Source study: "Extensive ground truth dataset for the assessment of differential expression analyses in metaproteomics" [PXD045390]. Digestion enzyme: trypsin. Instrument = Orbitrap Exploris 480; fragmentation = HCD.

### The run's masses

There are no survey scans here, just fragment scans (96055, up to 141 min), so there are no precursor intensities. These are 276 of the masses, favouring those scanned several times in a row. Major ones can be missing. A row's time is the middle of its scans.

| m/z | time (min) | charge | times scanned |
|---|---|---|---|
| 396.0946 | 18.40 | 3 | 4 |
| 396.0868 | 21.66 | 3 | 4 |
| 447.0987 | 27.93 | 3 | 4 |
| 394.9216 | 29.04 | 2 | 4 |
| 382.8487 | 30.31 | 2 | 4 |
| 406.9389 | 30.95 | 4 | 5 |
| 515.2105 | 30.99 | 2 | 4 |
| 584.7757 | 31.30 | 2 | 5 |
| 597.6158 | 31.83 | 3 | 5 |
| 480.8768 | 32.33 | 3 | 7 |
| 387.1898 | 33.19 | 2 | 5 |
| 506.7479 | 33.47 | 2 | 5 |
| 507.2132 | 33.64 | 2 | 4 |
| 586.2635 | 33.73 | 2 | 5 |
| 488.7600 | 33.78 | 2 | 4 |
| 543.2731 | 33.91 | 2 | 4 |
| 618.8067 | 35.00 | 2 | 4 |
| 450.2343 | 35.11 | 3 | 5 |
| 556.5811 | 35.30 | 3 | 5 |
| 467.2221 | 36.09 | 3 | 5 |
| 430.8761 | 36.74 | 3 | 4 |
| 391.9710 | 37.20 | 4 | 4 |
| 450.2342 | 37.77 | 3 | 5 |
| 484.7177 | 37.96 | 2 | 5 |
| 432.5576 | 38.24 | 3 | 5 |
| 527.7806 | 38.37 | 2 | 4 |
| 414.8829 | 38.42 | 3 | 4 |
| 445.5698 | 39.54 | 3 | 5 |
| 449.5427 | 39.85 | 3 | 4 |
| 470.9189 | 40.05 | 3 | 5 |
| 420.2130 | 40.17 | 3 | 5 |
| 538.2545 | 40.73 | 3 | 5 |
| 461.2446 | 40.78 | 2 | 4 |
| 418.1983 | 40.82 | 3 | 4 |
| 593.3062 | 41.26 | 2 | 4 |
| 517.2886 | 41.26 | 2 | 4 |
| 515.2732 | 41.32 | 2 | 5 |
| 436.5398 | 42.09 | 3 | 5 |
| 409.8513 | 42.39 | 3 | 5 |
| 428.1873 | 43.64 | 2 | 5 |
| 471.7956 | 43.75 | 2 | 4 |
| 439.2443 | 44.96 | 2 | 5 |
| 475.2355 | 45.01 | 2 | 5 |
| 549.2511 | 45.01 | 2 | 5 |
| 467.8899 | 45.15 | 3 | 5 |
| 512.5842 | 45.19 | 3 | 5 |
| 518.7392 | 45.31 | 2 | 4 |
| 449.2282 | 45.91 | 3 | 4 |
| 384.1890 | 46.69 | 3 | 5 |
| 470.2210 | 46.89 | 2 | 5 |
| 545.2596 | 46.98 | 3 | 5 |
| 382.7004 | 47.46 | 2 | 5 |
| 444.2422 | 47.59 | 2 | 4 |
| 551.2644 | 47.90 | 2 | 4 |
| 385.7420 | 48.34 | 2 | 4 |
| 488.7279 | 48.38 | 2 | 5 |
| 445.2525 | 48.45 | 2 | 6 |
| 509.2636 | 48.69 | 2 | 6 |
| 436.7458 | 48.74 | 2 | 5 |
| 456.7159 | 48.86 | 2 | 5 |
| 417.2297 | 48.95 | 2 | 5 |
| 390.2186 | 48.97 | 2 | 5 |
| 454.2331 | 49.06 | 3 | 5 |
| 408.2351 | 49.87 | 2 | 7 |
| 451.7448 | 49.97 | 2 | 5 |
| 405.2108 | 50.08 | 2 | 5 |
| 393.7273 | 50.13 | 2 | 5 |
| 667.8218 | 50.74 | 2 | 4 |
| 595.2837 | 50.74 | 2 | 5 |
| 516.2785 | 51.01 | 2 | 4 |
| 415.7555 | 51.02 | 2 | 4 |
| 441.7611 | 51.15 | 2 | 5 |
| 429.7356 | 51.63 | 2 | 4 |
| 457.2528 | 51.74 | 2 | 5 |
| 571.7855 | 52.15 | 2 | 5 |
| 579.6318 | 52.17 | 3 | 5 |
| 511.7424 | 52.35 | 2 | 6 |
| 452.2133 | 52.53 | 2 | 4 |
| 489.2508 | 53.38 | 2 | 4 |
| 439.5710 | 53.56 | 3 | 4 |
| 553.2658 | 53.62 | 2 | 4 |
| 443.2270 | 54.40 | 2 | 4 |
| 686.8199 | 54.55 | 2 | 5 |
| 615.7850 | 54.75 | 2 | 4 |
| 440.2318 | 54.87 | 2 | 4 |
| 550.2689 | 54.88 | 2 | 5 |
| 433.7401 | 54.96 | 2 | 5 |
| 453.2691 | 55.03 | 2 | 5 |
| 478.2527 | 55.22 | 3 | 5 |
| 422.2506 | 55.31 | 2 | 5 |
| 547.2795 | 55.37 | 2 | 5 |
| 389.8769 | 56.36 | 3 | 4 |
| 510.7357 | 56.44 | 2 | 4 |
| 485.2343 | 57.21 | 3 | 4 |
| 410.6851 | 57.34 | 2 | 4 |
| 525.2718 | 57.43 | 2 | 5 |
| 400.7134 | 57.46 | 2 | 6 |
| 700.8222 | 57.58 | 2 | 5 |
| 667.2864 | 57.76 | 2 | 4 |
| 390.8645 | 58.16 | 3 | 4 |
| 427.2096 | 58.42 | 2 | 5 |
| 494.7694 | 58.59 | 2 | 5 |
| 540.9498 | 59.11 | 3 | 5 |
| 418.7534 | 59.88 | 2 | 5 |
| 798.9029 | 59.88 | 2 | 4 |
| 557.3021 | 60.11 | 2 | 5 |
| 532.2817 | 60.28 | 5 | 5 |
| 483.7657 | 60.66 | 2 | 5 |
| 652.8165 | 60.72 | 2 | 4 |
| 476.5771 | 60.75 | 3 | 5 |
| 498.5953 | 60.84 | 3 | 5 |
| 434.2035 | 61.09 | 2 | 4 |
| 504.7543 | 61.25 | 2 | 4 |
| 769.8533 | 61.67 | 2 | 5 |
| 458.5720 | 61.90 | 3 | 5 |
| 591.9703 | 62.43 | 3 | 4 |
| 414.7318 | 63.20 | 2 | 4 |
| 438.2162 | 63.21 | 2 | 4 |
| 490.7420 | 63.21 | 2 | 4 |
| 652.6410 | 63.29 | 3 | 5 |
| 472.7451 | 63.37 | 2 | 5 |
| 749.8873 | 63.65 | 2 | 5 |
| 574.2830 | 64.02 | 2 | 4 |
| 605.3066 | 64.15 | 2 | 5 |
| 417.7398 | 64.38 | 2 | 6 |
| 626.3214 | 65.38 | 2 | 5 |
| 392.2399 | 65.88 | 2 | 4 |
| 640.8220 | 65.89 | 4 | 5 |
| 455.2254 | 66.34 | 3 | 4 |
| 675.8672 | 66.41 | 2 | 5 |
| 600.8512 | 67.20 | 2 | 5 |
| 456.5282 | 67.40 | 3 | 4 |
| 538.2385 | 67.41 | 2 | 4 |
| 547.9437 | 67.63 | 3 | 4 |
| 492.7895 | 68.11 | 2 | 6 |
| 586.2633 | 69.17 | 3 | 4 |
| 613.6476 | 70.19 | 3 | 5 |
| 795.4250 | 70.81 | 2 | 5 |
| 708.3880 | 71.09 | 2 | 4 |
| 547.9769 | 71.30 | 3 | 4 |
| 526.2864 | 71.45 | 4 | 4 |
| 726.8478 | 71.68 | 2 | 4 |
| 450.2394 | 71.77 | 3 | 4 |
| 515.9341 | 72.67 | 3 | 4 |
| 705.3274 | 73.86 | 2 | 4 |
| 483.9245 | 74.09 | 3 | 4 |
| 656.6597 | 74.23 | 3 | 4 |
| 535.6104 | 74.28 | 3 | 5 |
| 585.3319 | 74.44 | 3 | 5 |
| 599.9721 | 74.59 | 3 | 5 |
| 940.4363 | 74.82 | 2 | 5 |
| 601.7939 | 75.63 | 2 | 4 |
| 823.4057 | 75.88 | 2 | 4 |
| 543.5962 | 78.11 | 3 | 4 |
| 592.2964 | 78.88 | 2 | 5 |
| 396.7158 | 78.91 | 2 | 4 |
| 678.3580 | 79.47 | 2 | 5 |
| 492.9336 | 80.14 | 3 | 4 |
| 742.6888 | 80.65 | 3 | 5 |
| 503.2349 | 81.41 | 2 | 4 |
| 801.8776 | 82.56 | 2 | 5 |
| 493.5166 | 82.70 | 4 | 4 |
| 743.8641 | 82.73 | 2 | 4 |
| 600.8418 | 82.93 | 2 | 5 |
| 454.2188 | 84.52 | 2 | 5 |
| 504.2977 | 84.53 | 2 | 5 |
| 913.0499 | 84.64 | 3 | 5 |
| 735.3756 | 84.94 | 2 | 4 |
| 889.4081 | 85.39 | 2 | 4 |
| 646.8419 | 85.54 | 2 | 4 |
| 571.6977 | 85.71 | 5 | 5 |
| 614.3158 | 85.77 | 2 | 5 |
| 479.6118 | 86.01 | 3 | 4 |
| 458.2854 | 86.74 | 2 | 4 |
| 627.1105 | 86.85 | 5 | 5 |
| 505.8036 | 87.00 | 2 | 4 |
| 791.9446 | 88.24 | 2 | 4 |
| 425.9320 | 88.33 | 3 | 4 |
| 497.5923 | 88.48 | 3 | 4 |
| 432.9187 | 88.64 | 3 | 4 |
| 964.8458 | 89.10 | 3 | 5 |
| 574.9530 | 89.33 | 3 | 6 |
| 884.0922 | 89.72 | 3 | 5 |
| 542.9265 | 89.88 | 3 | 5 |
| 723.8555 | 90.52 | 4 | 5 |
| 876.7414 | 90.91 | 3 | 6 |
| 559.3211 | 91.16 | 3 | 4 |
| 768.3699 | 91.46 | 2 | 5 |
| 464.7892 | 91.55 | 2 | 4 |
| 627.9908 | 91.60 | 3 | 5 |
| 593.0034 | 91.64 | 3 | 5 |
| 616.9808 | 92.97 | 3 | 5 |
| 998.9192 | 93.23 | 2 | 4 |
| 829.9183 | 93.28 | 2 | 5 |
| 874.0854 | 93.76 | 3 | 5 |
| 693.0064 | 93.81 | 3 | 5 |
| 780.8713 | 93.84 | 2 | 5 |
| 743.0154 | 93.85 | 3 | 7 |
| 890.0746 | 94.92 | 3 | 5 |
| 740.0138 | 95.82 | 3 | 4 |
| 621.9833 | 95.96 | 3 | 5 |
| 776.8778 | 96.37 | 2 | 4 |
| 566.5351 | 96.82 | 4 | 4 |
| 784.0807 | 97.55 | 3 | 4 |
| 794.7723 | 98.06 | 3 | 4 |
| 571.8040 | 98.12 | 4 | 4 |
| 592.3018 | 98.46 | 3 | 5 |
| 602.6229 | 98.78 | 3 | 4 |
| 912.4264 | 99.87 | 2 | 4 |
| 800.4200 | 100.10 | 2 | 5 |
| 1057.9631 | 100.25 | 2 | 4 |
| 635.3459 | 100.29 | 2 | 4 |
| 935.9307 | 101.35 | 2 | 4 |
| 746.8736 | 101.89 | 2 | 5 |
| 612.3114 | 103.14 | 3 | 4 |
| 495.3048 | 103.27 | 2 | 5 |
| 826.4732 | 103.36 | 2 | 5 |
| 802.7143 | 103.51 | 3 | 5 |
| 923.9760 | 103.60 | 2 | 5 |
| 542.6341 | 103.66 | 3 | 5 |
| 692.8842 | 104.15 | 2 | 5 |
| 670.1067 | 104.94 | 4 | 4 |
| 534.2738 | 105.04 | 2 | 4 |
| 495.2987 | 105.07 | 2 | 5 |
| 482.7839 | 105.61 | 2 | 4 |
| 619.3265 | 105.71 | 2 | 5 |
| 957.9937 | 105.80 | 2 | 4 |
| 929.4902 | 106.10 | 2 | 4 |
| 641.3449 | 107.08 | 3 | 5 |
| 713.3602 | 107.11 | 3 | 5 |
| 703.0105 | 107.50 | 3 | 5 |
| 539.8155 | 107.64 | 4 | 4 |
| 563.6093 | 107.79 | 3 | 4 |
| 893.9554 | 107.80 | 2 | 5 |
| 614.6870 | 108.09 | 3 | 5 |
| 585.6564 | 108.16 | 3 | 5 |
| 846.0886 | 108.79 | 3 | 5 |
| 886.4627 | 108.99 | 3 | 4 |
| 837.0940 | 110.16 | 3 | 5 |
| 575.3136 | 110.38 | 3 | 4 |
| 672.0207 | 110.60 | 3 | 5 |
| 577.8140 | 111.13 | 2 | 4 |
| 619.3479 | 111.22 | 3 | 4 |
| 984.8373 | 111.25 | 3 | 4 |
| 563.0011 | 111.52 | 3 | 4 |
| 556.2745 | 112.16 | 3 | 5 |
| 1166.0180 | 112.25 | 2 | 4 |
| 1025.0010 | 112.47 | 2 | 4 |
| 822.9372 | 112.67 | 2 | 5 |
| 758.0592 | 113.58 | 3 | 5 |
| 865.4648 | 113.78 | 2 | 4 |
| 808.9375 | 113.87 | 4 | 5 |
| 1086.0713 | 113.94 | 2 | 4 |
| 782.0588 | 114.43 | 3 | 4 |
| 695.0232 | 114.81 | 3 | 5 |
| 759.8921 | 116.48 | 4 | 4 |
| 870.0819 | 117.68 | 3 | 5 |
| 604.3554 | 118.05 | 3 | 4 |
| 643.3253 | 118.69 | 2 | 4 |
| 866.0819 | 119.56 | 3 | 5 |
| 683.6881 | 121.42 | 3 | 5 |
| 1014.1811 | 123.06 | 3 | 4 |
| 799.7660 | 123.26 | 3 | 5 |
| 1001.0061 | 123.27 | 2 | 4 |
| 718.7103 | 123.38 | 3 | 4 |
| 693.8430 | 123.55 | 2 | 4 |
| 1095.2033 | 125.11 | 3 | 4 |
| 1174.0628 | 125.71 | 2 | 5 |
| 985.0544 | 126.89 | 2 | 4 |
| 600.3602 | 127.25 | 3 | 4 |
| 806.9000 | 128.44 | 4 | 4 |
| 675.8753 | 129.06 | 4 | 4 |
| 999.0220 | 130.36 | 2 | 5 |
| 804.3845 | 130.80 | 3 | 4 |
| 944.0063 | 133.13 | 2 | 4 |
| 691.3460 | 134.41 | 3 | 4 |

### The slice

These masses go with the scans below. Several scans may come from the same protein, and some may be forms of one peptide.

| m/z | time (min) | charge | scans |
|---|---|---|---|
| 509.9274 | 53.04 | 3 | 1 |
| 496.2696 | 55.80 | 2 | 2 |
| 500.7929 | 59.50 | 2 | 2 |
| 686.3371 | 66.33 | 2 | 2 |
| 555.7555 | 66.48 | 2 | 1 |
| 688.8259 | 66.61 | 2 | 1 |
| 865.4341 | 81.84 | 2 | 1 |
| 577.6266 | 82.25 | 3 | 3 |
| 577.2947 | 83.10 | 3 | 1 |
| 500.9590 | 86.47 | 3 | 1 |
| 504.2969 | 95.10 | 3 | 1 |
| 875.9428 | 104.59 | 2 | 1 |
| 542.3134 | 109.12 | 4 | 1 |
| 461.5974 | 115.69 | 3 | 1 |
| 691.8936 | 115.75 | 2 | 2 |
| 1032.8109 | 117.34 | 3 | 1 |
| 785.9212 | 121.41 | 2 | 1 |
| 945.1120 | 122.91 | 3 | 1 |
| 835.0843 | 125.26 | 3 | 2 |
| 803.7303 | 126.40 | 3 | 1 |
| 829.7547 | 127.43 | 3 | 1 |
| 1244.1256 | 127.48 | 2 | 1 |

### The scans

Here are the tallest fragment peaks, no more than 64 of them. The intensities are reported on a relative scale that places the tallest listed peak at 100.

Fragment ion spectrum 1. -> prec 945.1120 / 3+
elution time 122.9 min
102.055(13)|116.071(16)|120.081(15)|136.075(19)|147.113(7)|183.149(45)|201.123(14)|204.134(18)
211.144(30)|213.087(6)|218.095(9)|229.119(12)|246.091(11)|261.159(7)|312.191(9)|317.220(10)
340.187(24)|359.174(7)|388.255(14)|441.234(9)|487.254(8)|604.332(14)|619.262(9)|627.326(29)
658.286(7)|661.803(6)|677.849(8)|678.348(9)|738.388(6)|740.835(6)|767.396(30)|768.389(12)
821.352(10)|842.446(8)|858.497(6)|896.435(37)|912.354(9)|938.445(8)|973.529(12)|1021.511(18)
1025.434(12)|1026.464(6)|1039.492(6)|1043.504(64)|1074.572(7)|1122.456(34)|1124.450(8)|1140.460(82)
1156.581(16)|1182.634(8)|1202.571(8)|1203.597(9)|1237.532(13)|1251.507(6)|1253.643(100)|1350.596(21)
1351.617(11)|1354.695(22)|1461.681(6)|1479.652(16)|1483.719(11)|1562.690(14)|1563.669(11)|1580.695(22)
Best candidate: EVYEHYGFDPLETPLFEYTDALGK (prob. 0.99)
Annotation: 102.055 a1, 120.081 F immonium, 136.075 Y immonium, 147.113 y1, 183.149 int PL-CO, 201.123 a2, 204.134 y2, 211.144 int PL, 213.087 int DP, 229.119 b2, 261.159 int LF, 312.191 int TPL, 317.220 y3, 340.187 int PLE, 388.255 y4, 441.234 int PLET, 487.254 int PLFE, 604.332 y6, 619.262 b10^2, 627.326 y11^2, 658.286 b5, 677.849 y12^2, 678.348 y12^2 iso1, 767.396 y7, 821.352 b6, 896.435 y8, 1025.434 b8, 1026.464 y9-NH3, 1043.504 y9, 1122.456 b9-H2O, 1140.460 b9, 1156.581 y10, 1237.532 b10, 1253.643 y11, 1350.596 b11, 1354.695 y12, 1479.652 b12, 1483.719 y13, 1562.690 b13-H2O, 1580.695 b13

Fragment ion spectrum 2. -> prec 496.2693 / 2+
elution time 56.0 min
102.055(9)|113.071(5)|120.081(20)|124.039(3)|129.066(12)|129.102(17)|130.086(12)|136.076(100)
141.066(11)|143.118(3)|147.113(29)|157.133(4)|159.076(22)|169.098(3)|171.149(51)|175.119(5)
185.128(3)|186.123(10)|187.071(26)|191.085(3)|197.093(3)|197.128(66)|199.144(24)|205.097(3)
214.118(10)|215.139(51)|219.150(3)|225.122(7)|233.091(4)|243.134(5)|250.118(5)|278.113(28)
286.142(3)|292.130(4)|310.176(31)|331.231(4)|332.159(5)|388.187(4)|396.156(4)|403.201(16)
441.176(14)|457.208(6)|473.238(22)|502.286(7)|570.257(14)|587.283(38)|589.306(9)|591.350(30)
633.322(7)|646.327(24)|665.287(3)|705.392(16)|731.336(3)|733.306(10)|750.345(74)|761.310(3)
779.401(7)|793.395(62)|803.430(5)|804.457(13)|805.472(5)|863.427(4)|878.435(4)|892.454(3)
Best candidate: VVFGSVGGGGR (prob. 0.99)
Annotation: 120.081 F immonium, 171.149 a2, 175.119 y1, 199.144 b2, 214.118 int VGG, 292.130 int FGS, 403.201 y5, 589.306 y7, 646.327 y8, 793.395 y9, 892.454 y10
Probable co-eluting peptide: EIYNYYK, 2+, precursor 496.74. Ions: 147.113 y1, 243.134 b2, 310.176 y2, 473.238 y3, 587.283 y4, 750.345 y5, 863.427 y6

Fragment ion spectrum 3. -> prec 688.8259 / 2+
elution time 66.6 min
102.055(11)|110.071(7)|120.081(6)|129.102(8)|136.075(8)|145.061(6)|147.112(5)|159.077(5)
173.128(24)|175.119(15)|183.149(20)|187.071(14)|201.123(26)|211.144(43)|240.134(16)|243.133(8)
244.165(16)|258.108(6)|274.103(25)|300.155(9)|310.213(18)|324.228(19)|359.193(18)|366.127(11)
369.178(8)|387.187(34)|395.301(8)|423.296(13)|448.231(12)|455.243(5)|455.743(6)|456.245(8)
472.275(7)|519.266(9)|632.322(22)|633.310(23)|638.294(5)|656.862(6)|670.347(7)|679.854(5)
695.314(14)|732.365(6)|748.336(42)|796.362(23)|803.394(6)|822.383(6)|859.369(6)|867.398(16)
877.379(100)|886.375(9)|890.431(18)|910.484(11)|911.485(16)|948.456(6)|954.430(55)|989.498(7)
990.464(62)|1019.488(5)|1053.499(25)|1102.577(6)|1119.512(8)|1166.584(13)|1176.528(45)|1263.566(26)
Best candidate: LSGEIEDNASWR (prob. 0.99)
Annotation: 102.055 E immonium, 145.061 int SG, 159.077 int AS, 173.128 a2, 175.119 y1, 187.071 int GE, 201.123 b2, 240.134 b3-H2O, 243.133 int EI, 274.103 int SGE, 300.155 int GEI, 359.193 a4, 369.178 b4-H2O, 387.187 b4, 448.231 y3, 519.266 y4, 633.310 y5, 748.336 y6, 859.369 y7-H2O, 877.379 y7, 990.464 y8, 1119.512 y9, 1176.528 y10, 1263.566 y11
Probable co-eluting peptide: IPLVSATGSTAM(ox)GR, 2+, precursor 688.87. Ions: 211.144 b2, 324.228 b3, 423.296 b4, 638.294 y6, 695.314 y7, 796.362 y8, 867.398 y9, 954.430 y10, 1053.499 y11, 1166.584 y12

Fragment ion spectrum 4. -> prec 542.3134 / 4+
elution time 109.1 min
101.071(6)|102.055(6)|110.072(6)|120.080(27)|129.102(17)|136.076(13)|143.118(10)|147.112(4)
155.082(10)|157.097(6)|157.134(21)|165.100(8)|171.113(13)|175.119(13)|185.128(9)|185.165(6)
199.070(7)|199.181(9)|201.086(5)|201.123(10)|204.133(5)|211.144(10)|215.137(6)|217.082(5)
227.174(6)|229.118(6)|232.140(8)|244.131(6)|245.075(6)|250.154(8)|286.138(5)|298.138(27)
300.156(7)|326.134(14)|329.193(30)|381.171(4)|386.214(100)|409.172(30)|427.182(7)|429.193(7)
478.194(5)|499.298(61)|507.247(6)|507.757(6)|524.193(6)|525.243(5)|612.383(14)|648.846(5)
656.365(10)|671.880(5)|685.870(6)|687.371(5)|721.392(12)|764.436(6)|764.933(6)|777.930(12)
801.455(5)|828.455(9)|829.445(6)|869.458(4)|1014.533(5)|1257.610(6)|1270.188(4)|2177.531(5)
Best candidate: AIDKLDKFGPEGVALLLGPGR (prob. 0.99)
Annotation: 102.055 E immonium, 120.080 F immonium, 129.102 int GV-CO, 143.118 int VA-CO, 155.082 int GP, 157.097 int GV, 157.134 a2, 165.100 y3^2, 171.113 int VA, 175.119 y1, 185.128 b2, 199.181 int LL-CO, 201.123 int ID-CO, 227.174 int LL, 229.118 int ID, 232.140 y2, 244.131 int DK, 250.154 y5^2, 286.138 int EGV, 300.156 b3, 329.193 y3, 386.214 y4, 499.298 y5, 612.383 y6, 656.365 b6, 685.870 b13^2, 721.392 b14^2, 777.930 b15^2

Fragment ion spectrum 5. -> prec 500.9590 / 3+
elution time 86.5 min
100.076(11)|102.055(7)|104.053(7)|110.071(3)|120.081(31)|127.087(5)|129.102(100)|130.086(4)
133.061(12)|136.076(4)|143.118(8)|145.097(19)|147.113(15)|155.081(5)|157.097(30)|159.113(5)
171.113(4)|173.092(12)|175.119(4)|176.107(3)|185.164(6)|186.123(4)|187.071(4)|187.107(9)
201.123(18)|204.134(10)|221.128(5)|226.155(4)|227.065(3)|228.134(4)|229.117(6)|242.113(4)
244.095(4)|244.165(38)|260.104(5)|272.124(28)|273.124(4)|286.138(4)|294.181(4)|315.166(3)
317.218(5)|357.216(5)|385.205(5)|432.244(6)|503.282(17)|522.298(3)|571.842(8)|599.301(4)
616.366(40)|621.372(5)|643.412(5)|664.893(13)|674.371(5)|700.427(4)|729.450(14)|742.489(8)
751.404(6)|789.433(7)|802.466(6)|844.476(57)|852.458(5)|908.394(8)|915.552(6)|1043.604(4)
Best candidate: ATSVVQIKDLIEGK (prob. 0.99)
Annotation: 102.055 E immonium, 129.102 y1-H2O, 130.086 y1-NH3, 145.097 a2, 147.113 y1, 155.081 b2-H2O, 173.092 b2, 186.123 y2-H2O, 187.107 y2-NH3, 204.134 y2, 242.113 b3-H2O, 315.166 y3-H2O, 571.842 y10^2, 621.372 y11^2, 664.893 y12^2, 674.371 y6, 802.466 y7, 915.552 y8, 1043.604 y9
Probable co-eluting peptide: GVDILADAVK, 2+, precursor 500.79. Ions: 157.097 b2, 272.124 b3, 317.218 y3, 385.205 b4, 432.244 y4, 503.282 y5, 616.366 y6, 729.450 y7, 844.476 y8

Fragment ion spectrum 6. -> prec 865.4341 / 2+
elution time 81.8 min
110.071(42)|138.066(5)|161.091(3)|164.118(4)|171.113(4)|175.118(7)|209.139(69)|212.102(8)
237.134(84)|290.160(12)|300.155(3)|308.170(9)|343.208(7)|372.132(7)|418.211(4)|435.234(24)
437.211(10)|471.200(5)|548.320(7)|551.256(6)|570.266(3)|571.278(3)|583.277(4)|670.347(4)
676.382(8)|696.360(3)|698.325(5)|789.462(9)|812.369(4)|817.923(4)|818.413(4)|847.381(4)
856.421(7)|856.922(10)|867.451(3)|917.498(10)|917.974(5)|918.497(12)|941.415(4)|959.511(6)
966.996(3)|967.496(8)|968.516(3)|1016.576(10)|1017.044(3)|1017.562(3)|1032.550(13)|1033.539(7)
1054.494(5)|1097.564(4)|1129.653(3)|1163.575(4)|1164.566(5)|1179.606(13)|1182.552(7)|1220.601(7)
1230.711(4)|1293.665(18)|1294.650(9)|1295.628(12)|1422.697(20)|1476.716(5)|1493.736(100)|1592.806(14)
Best candidate: HVAENFNEIQLPYR (prob. 0.99)
Annotation: 110.071 H immonium, 175.118 y1, 209.139 a2, 237.134 b2, 290.160 b3-H2O, 308.170 b3, 418.211 y3-NH3, 435.234 y3, 437.211 b4, 548.320 y4, 551.256 b5, 676.382 y5, 698.325 b6, 789.462 y6, 812.369 b7, 856.421 p-H2O^2, 856.922 p-NH3^2, 918.497 y7, 941.415 b8, 1032.550 y8, 1054.494 b9, 1179.606 y9, 1182.552 b10, 1293.665 y10, 1295.628 b11, 1422.697 y11, 1476.716 y12-NH3, 1493.736 y12, 1592.806 y13
Probable co-eluting peptide: VAEAETIVGTQVNAISK, 2+, precursor 865.46. Ions: 171.113 b2, 300.155 b3, 917.498 y9, 1016.576 y10, 1129.653 y11, 1230.711 y12

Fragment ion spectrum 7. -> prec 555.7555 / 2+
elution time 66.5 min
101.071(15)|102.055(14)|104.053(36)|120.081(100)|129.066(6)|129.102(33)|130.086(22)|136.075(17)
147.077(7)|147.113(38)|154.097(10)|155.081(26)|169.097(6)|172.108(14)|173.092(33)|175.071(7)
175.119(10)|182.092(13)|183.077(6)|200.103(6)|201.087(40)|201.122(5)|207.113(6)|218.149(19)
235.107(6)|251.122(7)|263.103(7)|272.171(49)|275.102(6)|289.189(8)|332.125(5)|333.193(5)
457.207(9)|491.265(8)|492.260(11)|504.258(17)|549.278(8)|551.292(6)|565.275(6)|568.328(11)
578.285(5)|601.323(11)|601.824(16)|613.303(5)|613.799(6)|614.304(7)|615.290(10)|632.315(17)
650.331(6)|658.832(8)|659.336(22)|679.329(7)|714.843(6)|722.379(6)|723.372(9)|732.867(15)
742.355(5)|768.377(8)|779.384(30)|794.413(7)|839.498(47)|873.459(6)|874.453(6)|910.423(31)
Best candidate: AEMFQGNWK (prob. 0.99)
Annotation: 101.071 Q immonium, 102.055 E immonium, 104.053 M immonium, 120.081 F immonium, 129.102 y1-H2O, 130.086 y1-NH3, 147.113 y1, 173.092 a2, 183.077 b2-H2O, 201.087 b2, 332.125 b3, 333.193 y2, 504.258 y4, 615.290 y5-NH3, 632.315 y5, 779.384 y6, 910.423 y7

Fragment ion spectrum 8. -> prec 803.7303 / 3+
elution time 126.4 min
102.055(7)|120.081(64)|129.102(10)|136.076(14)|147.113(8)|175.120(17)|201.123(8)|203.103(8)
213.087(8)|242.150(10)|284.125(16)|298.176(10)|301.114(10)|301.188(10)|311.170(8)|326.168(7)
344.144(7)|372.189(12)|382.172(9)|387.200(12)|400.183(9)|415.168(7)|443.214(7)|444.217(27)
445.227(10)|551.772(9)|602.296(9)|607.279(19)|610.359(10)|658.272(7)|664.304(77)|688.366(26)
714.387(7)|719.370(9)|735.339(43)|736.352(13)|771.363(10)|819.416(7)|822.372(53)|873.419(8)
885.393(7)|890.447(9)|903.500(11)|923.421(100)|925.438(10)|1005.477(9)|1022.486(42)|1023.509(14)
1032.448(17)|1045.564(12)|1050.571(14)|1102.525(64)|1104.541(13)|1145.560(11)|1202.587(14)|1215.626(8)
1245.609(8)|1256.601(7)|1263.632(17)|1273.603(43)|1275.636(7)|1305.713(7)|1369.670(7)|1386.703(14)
Best candidate: GGEGVEELNFIGALVTSAGYGPDR selected as M+1 (prob. 0.99)
Annotation: 102.055 E immonium, 120.081 F immonium, 136.076 Y immonium, 175.120 y1, 201.123 int VT, 213.087 int PD, 242.150 int IGA, 301.114 b4, 372.189 a5, 382.172 b5-H2O, 387.200 y3, 400.183 b5, 444.217 y4, 607.279 y5, 658.272 b7, 664.304 y6, 735.339 y7, 771.363 b8, 819.416 y16^2, 822.372 y8, 885.393 b9, 923.421 y9, 1005.477 y10-NH3, 1022.486 y10, 1032.448 b10, 1145.560 b11, 1202.587 b12, 1245.609 y13-H2O, 1256.601 b13-NH3, 1263.632 y13, 1273.603 b13, 1369.670 b14-NH3, 1386.703 b14

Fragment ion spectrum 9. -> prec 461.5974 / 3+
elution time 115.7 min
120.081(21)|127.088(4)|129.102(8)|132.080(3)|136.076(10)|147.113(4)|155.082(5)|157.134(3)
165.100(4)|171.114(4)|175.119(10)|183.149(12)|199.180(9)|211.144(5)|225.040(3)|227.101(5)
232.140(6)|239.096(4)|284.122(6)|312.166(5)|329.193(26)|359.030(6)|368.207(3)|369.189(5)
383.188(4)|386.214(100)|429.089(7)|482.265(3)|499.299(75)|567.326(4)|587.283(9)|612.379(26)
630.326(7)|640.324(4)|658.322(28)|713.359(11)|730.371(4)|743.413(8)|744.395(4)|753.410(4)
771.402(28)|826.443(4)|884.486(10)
Relative to scan 4, the neutral mass is about 783.45 Da lighter. Shared peaks include scan 4's y1, y2, y3, y3^2, y4, y5 and y6.
Best candidate: FGPEGVALLLGPGR (prob. 0.99)
Annotation: 120.081 F immonium, 127.088 int GP-CO, 155.082 int GP, 165.100 y3^2, 171.114 int VA, 175.119 y1, 227.101 int PE, 232.140 y2, 284.122 int GPE, 312.166 y3-NH3, 329.193 y3, 369.189 y4-NH3, 386.214 y4, 499.299 y5, 587.283 b6, 612.379 y6, 630.326 a7, 658.322 b7, 743.413 a8, 771.402 b8, 884.486 b9

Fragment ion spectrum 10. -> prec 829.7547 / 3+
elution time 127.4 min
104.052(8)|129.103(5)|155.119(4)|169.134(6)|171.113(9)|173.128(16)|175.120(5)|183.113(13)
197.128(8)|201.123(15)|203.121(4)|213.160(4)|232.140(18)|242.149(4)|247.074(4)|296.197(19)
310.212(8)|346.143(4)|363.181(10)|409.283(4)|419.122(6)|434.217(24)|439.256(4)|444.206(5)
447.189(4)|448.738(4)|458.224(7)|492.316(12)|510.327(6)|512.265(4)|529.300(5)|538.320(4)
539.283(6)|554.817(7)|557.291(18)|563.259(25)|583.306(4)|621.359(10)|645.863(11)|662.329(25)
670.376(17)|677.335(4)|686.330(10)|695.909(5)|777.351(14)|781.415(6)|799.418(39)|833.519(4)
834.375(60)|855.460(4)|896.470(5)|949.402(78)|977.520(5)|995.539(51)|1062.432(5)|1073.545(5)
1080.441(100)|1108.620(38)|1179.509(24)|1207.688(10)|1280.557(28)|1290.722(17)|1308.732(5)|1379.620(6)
Best candidate: LGASEVIEPVLVTVMDGDVEAMGR (prob. 0.99)
Annotation: 104.052 M immonium, 169.134 int PV-CO, 171.113 b2, 173.128 int VT-CO, 175.120 y1, 183.113 int VT-H2O, 197.128 int PV, 201.123 int VT, 213.160 int VI, 232.140 y2, 242.149 b3, 247.074 int MD, 310.212 int PVL, 346.143 int VMD, 363.181 y3, 419.122 int MDGD, 434.217 y4, 439.256 int VIEP, 447.189 int TVMD, 458.224 b5, 510.327 int PVLVT, 529.300 a6, 539.283 b6-H2O, 557.291 b6, 563.259 y5, 662.329 y6, 670.376 b7, 777.351 y7, 781.415 b8-H2O, 799.418 b8, 834.375 y8, 896.470 b9, 949.402 y9, 977.520 b10-H2O, 995.539 b10, 1062.432 y10-H2O, 1080.441 y10, 1108.620 b11, 1179.509 y11, 1207.688 b12, 1280.557 y12, 1290.722 b13-H2O, 1308.732 b13, 1379.620 y13

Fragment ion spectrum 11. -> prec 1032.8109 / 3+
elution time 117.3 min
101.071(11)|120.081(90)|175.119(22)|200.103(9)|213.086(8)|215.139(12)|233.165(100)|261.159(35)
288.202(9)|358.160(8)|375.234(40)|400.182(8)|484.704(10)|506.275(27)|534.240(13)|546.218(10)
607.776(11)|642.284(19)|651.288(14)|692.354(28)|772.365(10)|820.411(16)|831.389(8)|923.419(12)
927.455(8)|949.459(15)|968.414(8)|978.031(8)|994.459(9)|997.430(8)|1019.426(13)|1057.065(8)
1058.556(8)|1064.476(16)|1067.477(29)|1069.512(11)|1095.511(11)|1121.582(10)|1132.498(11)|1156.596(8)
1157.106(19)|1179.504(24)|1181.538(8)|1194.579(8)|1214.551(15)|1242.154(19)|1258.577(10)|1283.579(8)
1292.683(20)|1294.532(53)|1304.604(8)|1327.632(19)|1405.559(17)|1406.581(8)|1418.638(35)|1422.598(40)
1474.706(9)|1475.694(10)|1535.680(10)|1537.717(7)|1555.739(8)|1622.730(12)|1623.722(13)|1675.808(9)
Best candidate: FLPDSDRPNEGVFSLQDDDEQWMSLR (prob. 0.99)
Annotation: 101.071 Q immonium, 120.081 F immonium, 175.119 y1, 213.086 int PD, 233.165 a2, 261.159 b2, 288.202 y2, 375.234 y3, 400.182 int NEGV, 506.275 y4, 692.354 y5, 772.365 b14-H2O^2, 820.411 y6, 831.389 b7, 949.459 y7, 1064.476 y8, 1179.504 y9, 1294.532 y10, 1327.632 b12, 1405.559 y11-NH3, 1418.638 y24^2, 1422.598 y11, 1474.706 b13, 1535.680 y12, 1622.730 y13, 1623.722 y13 iso1

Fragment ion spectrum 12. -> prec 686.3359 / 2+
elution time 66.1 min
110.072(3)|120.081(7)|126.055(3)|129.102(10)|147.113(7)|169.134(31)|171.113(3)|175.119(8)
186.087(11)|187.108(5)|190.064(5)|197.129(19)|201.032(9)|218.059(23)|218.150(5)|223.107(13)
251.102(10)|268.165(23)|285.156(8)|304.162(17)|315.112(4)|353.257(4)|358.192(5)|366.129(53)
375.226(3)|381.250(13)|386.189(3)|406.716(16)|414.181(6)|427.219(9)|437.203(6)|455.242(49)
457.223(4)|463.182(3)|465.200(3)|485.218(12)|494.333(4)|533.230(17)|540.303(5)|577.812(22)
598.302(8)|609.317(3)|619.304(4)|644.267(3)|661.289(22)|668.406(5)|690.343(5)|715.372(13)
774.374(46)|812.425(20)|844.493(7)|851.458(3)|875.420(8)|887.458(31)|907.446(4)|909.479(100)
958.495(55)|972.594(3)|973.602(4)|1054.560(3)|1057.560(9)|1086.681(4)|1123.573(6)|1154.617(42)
Best candidate: GC(cam)PVAIIQGGDER (prob. 0.99)
Annotation: 175.119 y1, 190.064 a2, 218.059 b2, 268.165 int PVA, 304.162 y2, 315.112 b3, 381.250 int PVAI, 414.181 b4, 457.223 a5, 485.218 b5, 494.333 int PVAII, 533.230 y5, 577.812 y11^2, 598.302 b6, 644.267 y6-NH3, 661.289 y6, 774.374 y7, 887.458 y8, 958.495 y9, 1057.560 y10, 1154.617 y11

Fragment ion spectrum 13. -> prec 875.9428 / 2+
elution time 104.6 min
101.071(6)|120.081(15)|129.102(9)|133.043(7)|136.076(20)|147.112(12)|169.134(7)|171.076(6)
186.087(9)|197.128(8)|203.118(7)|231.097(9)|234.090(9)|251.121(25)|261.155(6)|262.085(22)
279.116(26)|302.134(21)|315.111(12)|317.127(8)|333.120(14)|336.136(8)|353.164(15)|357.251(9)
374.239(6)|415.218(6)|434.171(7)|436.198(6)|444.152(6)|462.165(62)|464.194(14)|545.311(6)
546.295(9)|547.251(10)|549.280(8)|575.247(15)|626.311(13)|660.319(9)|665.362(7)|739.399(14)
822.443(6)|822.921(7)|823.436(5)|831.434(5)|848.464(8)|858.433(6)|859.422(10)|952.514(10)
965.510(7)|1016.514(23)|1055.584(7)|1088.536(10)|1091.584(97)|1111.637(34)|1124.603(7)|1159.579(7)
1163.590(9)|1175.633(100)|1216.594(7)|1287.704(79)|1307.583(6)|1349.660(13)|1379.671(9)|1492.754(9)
Best candidate: FMGQPVPATGFSIGVSR (prob. 0.90)
Annotation: 101.071 Q immonium, 120.081 F immonium, 251.121 a2, 279.116 b2, 317.127 int MGQ, 336.136 b3, 436.198 a4, 464.194 b4, 546.295 y11^2, 660.319 b6, 822.443 y8, 1091.584 y11, 1287.704 y13
Probable co-eluting peptide: C(cam)TAEIPLTDAM(ox)IASLK, 2+, precursor 875.44. Ions: 147.112 y1, 262.085 b2, 333.120 b3, 462.165 b4, 575.247 b5, 1175.633 y11

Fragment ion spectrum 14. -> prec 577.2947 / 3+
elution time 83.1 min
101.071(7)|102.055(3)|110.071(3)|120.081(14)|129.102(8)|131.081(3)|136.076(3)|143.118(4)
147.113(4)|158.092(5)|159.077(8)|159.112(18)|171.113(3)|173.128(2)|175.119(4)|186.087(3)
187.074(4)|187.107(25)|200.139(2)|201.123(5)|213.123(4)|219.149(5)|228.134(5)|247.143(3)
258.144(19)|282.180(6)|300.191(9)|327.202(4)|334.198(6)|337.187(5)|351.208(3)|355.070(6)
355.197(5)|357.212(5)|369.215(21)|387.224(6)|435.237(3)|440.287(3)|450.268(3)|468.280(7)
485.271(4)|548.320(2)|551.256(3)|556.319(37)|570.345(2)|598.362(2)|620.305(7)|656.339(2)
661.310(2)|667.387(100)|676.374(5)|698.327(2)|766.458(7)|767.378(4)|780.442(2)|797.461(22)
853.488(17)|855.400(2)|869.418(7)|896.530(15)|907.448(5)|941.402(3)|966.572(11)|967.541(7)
Same neutral mass as scan 6, at another charge. The peaks in common include that scan's b5, b6, b8, y1, y3, y4 and y5.
Best candidate: HVAENFNEIQLPYR (prob. 0.90)
Annotation: 101.071 Q immonium, 102.055 E immonium, 110.071 H immonium, 120.081 F immonium, 136.076 Y immonium, 158.092 y1-NH3, 175.119 y1, 435.237 y3, 548.320 y4, 551.256 b5, 676.374 y5, 698.327 b6, 941.402 b8
Probable co-eluting peptide: SVLSVPAINPR, 2+, precursor 576.84. Ions: 187.107 b2, 300.191 b3, 387.224 b4, 667.387 y6, 766.458 y7, 853.488 y8, 966.572 y9

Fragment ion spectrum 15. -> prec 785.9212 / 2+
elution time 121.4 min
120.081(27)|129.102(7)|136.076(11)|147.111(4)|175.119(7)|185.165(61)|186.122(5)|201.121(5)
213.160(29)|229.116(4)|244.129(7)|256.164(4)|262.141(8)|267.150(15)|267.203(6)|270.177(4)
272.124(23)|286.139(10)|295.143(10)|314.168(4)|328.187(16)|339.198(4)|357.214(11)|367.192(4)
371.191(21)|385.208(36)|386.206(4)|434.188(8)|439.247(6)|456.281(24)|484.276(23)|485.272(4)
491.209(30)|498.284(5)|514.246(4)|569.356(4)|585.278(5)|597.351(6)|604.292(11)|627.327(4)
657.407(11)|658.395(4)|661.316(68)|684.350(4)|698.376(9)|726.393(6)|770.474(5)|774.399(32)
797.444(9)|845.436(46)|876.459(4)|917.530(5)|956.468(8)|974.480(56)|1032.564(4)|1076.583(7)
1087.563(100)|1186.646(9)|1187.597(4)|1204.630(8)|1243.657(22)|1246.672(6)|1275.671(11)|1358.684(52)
Best candidate: VLDGVLEAIGLGGDDK (prob. 0.99)
Annotation: 129.102 y1-H2O, 147.111 y1, 185.165 a2, 213.160 b2, 229.116 int LD, 244.129 y2-H2O, 262.141 y2, 272.124 int DGV, 286.139 int LDG, 328.187 b3, 357.214 a4, 371.191 int EAIG, 385.208 b4, 434.188 y4, 456.281 a5, 484.276 b5, 491.209 y5, 604.292 y6, 661.316 y7, 774.399 y8, 797.444 b8, 845.436 y9, 956.468 y10-H2O, 974.480 y10, 1087.563 y11, 1243.657 y13, 1358.684 y14

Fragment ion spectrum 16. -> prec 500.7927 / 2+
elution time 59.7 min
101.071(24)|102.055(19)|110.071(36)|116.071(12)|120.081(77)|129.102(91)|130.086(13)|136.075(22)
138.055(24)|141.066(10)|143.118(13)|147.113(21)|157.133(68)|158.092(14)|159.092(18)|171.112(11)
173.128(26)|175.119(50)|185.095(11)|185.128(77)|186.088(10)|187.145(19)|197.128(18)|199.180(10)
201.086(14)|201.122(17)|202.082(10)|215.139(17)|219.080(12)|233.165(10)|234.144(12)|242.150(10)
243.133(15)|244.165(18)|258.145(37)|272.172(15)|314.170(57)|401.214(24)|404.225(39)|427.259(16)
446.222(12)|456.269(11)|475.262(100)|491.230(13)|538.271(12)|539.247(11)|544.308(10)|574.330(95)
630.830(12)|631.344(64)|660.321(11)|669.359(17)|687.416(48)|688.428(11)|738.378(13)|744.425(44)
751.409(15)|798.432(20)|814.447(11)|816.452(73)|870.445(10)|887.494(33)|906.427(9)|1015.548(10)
Best candidate: LAELVAGTAR (prob. 0.99)
Annotation: 102.055 E immonium, 143.118 int VA-CO, 157.133 a2, 158.092 y1-NH3, 171.112 int VA, 175.119 y1, 185.128 b2, 201.086 int AE, 215.139 int EL-CO, 243.133 int EL, 314.170 b3, 404.225 y4, 427.259 b4, 475.262 y5, 574.330 y6, 687.416 y7, 816.452 y8, 887.494 y9

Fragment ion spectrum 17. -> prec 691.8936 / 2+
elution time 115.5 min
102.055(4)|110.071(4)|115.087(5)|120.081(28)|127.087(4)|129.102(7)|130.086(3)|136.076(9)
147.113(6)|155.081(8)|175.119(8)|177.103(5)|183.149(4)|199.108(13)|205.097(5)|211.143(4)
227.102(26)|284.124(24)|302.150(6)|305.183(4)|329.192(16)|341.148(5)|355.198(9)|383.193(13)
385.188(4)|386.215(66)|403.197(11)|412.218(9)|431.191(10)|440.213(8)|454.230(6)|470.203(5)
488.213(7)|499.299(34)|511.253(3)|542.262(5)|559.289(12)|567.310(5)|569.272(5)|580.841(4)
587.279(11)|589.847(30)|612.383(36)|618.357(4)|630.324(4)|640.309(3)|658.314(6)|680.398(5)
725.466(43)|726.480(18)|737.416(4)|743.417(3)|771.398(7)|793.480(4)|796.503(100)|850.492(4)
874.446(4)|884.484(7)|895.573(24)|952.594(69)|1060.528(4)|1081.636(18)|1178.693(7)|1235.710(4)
Same neutral mass as scan 9, in a different charge state and at about the same time. Recurring here: scan 9's b7, b8, b9, y1, y3, y4, y5 and y6.
Best candidate: FGPEGVALLLGPGR (prob. 0.99)
Annotation: 102.055 E immonium, 120.081 F immonium, 127.087 int GP-CO, 155.081 int GP, 175.119 y1, 177.103 a2, 199.108 int PE-CO, 205.097 b2, 227.102 int PE, 284.124 int GPE, 302.150 b3, 329.192 y3, 383.193 int PEGV, 386.215 y4, 403.197 a4, 431.191 b4, 454.230 int PEGVA, 470.203 b5-H2O, 488.213 b5, 499.299 y5, 559.289 a6, 567.310 int PEGVAL, 569.272 b6-H2O, 580.841 y12-H2O^2, 587.279 b6, 589.847 y12^2, 612.383 y6, 618.357 y13^2, 630.324 a7, 640.309 b7-H2O, 658.314 b7, 725.466 y7, 771.398 b8, 796.503 y8, 884.484 b9, 895.573 y9, 952.594 y10, 1081.636 y11, 1178.693 y12, 1235.710 y13

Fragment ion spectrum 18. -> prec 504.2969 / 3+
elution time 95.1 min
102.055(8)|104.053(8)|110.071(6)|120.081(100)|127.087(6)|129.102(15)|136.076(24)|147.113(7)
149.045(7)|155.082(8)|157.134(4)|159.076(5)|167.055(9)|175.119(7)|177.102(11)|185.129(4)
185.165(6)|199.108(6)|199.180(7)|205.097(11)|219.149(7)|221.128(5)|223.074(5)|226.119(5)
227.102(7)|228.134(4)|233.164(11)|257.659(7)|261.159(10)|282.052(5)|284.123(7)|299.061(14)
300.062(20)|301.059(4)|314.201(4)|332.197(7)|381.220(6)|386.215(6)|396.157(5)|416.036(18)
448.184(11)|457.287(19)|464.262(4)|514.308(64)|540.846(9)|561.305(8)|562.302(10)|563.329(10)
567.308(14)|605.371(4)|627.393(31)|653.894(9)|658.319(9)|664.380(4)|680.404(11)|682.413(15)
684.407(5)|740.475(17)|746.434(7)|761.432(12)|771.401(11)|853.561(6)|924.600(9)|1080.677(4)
Against scan 17, this peptide measures about 128.10 Da heavier. Recurring here: that scan's b2, b7 and b8. Shifted by that mass: that scan's y3 to 457.287 (y4 here), y4 to 514.308 (y5 here), y5 to 627.393 (y6 here), y6 to 740.475 (y7 here), y7 to 853.561 (y8 here).
Best candidate: FGPEGVALLLGPGRK (prob. 0.99)
Annotation: 102.055 E immonium, 120.081 F immonium, 127.087 int GP-CO, 129.102 y1-H2O, 147.113 y1, 155.082 int GP, 157.134 int AL-CO, 177.102 a2, 185.129 int AL, 199.108 int PE-CO, 205.097 b2, 227.102 int PE, 228.134 int GVA, 257.659 y5^2, 284.123 int GPE, 314.201 y6^2, 457.287 y4, 514.308 y5, 540.846 y11^2, 605.371 y12^2, 627.393 y6, 653.894 y13^2, 658.319 b7, 682.413 y14^2, 740.475 y7, 771.401 b8, 853.561 y8, 924.600 y9, 1080.677 y11

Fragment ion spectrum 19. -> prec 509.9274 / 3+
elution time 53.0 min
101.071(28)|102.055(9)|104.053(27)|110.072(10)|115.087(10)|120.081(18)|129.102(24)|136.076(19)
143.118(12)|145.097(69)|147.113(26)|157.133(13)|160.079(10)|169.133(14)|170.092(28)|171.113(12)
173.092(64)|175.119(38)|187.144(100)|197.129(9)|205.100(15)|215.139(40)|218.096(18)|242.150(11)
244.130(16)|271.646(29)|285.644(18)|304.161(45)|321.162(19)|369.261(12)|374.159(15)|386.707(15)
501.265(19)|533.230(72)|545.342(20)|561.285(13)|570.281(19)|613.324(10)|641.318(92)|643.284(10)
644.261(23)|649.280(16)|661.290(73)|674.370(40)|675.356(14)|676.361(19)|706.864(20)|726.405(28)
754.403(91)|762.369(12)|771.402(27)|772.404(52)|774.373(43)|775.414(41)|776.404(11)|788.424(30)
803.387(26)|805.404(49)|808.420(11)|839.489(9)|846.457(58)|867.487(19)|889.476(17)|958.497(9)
Compared with scan 12, this peptide measures about 156.10 Da heavier. The peaks in common include scan 12's y1, y2, y5, y6, y7 and y9. Moved by the same mass: scan 12's b2 to 374.159 (b3 here), b4 to 570.281 (b5 here), b5 to 641.318 (b6 here), b6 to 754.403 (b7 here).
Best candidate: RGC(cam)PVAIIQGGDER (prob. 0.99)
Annotation: 101.071 Q immonium, 102.055 E immonium, 175.119 y1, 285.644 b5^2, 304.161 y2, 321.162 b6^2, 374.159 b3, 533.230 y5, 570.281 b5, 613.324 a6, 641.318 b6, 643.284 y6-H2O, 644.261 y6-NH3, 661.290 y6, 726.405 a7, 754.403 b7, 774.373 y7, 839.489 a8, 867.487 b8, 958.497 y9
Probable co-eluting peptide: TAATLEDAVK, 2+, precursor 509.77. Ions: 147.113 y1, 173.092 b2, 244.130 b3, 561.285 y5, 674.370 y6, 775.414 y7, 846.457 y8

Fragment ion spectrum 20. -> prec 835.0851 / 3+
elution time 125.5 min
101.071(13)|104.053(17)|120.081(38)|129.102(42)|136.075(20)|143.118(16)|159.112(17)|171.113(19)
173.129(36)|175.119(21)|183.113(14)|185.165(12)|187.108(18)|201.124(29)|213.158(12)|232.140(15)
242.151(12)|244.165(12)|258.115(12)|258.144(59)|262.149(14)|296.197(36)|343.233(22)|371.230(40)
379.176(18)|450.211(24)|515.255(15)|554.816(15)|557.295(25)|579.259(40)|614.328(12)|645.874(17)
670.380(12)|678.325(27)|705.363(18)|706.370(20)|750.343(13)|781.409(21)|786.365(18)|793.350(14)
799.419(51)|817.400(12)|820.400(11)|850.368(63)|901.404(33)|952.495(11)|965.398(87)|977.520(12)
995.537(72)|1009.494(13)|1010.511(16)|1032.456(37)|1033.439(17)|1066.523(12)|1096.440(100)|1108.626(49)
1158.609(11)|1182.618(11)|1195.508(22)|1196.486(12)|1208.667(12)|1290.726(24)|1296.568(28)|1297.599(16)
Relative to scan 10, this peptide measures about 15.99 Da heavier. Recurring here: that scan's b3, b6, b7, b8, b10, b11, y1 and y2. Moved by the same mass: scan 10's y3 to 379.176, y4 to 450.211, y5 to 579.259, y6 to 678.325, y7 to 793.350.
Best candidate: LGASEVIEPVLVTVMDGDVEAM(ox)GR (prob. 0.99)
Annotation: 104.053 M immonium, 143.118 a2, 171.113 b2, 173.129 int VT-CO, 175.119 y1, 183.113 int VT-H2O, 185.165 int VI-CO, 201.124 int VT, 213.158 int VI, 232.140 y2, 242.151 b3, 379.176 y3, 450.211 y4, 515.255 y5-CH4SO, 557.295 b6, 579.259 y5, 614.328 y6-CH4SO, 670.380 b7, 678.325 y6, 781.409 b8-H2O, 793.350 y7, 799.419 b8, 850.368 y8, 901.404 y9-CH4SO, 965.398 y9, 977.520 b10-H2O, 995.537 b10, 1096.440 y10, 1108.626 b11, 1195.508 y11, 1290.726 b13-H2O, 1296.568 y12

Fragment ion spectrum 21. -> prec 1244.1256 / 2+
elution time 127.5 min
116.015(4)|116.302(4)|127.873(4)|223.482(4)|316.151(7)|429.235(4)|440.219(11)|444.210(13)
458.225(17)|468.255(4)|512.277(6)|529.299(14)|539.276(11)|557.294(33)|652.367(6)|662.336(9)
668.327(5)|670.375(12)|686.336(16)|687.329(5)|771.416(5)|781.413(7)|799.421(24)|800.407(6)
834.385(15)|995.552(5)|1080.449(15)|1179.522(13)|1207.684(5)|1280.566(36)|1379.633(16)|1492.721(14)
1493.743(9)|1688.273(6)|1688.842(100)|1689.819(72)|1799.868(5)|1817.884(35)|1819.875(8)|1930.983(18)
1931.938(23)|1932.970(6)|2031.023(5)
The same neutral mass as scan 10, in a different charge state and at about the same time. Recurring here: scan 10's b10, b12, y6, y8, y10, y11, y12 and y13.
Best candidate: LGASEVIEPVLVTVMDGDVEAMGR (prob. 0.90)
Annotation: 316.151 int SEV, 429.235 int SEVI, 440.219 b5-H2O, 458.225 b5, 529.299 a6, 539.276 b6-H2O, 557.294 b6, 652.367 b7-H2O, 662.336 y6, 670.375 b7, 781.413 b8-H2O, 799.421 b8, 834.385 y8, 995.552 b10, 1080.449 y10, 1179.522 y11, 1207.684 b12, 1280.566 y12, 1379.633 y13, 1492.721 y14, 1688.842 y16, 1799.868 y17-H2O, 1817.884 y17, 1930.983 y18

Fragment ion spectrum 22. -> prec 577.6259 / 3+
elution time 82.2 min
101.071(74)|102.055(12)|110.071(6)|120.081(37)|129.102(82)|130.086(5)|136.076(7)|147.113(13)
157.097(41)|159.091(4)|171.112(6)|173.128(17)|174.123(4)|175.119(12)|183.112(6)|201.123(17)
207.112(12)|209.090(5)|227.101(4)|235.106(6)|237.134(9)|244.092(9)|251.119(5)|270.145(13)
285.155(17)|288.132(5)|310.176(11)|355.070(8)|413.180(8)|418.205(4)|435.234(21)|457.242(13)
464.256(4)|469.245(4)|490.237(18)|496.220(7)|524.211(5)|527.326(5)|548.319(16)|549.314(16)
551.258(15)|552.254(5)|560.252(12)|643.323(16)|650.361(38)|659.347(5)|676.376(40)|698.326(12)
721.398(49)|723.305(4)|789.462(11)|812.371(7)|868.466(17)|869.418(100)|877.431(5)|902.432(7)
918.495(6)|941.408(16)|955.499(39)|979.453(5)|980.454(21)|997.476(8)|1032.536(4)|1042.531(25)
Best candidate: HVAENFNEIQLPYR selected as M+1 (prob. 0.99)
Annotation: 101.071 Q immonium, 102.055 E immonium, 110.071 H immonium, 120.081 F immonium, 136.076 Y immonium, 175.119 y1, 237.134 b2, 418.205 y3-NH3, 435.234 y3, 548.319 y4, 551.258 b5, 659.347 y5-NH3, 676.376 y5, 698.326 b6, 789.462 y6, 812.371 b7, 918.495 y7, 941.408 b8, 1032.536 y8

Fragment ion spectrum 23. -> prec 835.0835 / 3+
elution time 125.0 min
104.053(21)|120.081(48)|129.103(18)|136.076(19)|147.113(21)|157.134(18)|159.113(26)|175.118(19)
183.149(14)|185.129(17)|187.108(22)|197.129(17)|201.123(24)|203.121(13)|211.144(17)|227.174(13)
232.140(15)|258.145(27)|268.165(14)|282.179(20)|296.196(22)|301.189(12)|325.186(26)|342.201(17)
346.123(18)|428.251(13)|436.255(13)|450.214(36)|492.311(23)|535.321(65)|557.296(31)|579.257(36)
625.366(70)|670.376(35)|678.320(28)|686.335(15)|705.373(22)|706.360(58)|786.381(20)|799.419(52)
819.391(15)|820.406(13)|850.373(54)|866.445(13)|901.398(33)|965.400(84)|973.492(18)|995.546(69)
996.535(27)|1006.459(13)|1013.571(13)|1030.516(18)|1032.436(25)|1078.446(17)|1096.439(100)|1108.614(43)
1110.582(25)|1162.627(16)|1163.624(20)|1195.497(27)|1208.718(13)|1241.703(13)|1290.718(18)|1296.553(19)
Same precursor as scan 20 and at about the same time. Shared peaks include that scan's y4, y5, y6, y8, y9, y10, y11 and y12.
Best candidate: LGASEVIEPVLVTVMDGDVEAM(ox)GR (prob. 0.98)
Annotation: 104.053 M immonium, 175.118 y1, 197.129 int PV, 201.123 int VT, 232.140 y2, 342.201 int EVI, 450.214 y4, 557.296 b6, 579.257 y5, 670.376 b7, 678.320 y6, 799.419 b8, 850.373 y8, 901.398 y9-CH4SO, 965.400 y9, 995.546 b10, 1032.436 y10-CH4SO, 1096.439 y10, 1108.614 b11, 1195.497 y11, 1290.718 b13-H2O, 1296.553 y12

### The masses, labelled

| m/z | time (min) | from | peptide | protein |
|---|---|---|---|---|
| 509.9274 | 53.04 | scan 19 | RGC(cam)PVAIIQGGDER | hisS |
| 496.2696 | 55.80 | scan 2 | VVFGSVGGGGR | hisS |
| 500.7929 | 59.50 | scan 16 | LAELVAGTAR | hisS |
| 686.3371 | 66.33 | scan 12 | GC(cam)PVAIIQGGDER | hisS |
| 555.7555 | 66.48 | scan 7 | AEMFQGNWK | hisS |
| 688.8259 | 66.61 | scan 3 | LSGEIEDNASWR | hisS |
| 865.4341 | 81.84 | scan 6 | HVAENFNEIQLPYR | hisS |
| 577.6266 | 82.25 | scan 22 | HVAENFNEIQLPYR selected as M+1 | hisS |
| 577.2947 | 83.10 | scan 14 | HVAENFNEIQLPYR | hisS |
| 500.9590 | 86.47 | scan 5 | ATSVVQIKDLIEGK | hisS |
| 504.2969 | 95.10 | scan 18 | FGPEGVALLLGPGRK | hisS |
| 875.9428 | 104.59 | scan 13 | FMGQPVPATGFSIGVSR | hisS |
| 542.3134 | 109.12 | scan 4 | AIDKLDKFGPEGVALLLGPGR | hisS |
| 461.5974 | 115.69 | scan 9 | FGPEGVALLLGPGR | hisS |
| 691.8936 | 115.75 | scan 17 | FGPEGVALLLGPGR | hisS |
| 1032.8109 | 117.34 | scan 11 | FLPDSDRPNEGVFSLQDDDEQWMSLR | hisS |
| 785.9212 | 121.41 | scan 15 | VLDGVLEAIGLGGDDK | hisS |
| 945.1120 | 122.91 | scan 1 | EVYEHYGFDPLETPLFEYTDALGK | hisS |
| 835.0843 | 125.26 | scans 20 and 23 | LGASEVIEPVLVTVMDGDVEAM(ox)GR | hisS |
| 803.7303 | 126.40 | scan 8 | GGEGVEELNFIGALVTSAGYGPDR selected as M+1 | hisS |
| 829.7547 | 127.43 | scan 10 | LGASEVIEPVLVTVMDGDVEAMGR | hisS |
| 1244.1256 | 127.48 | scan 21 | LGASEVIEPVLVTVMDGDVEAMGR | hisS |

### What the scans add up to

- Scans 1, 2, 3, 4, 5, 6, 7, 8, 9, 10, 11, 12, 13, 14, 15, 16, 17, 18, 19, 20, 21, 22 and 23: 17 peptides of Histidine--tRNA ligase (hisS, Q1MKY0, Rhizobium johnstonii). These scans cover residues 39-88, 98-111, 178-193, 203-224, 260-293, 328-338, 346-362, 373-396, 411-419, 431-458 and 460-471 of its 523 residues.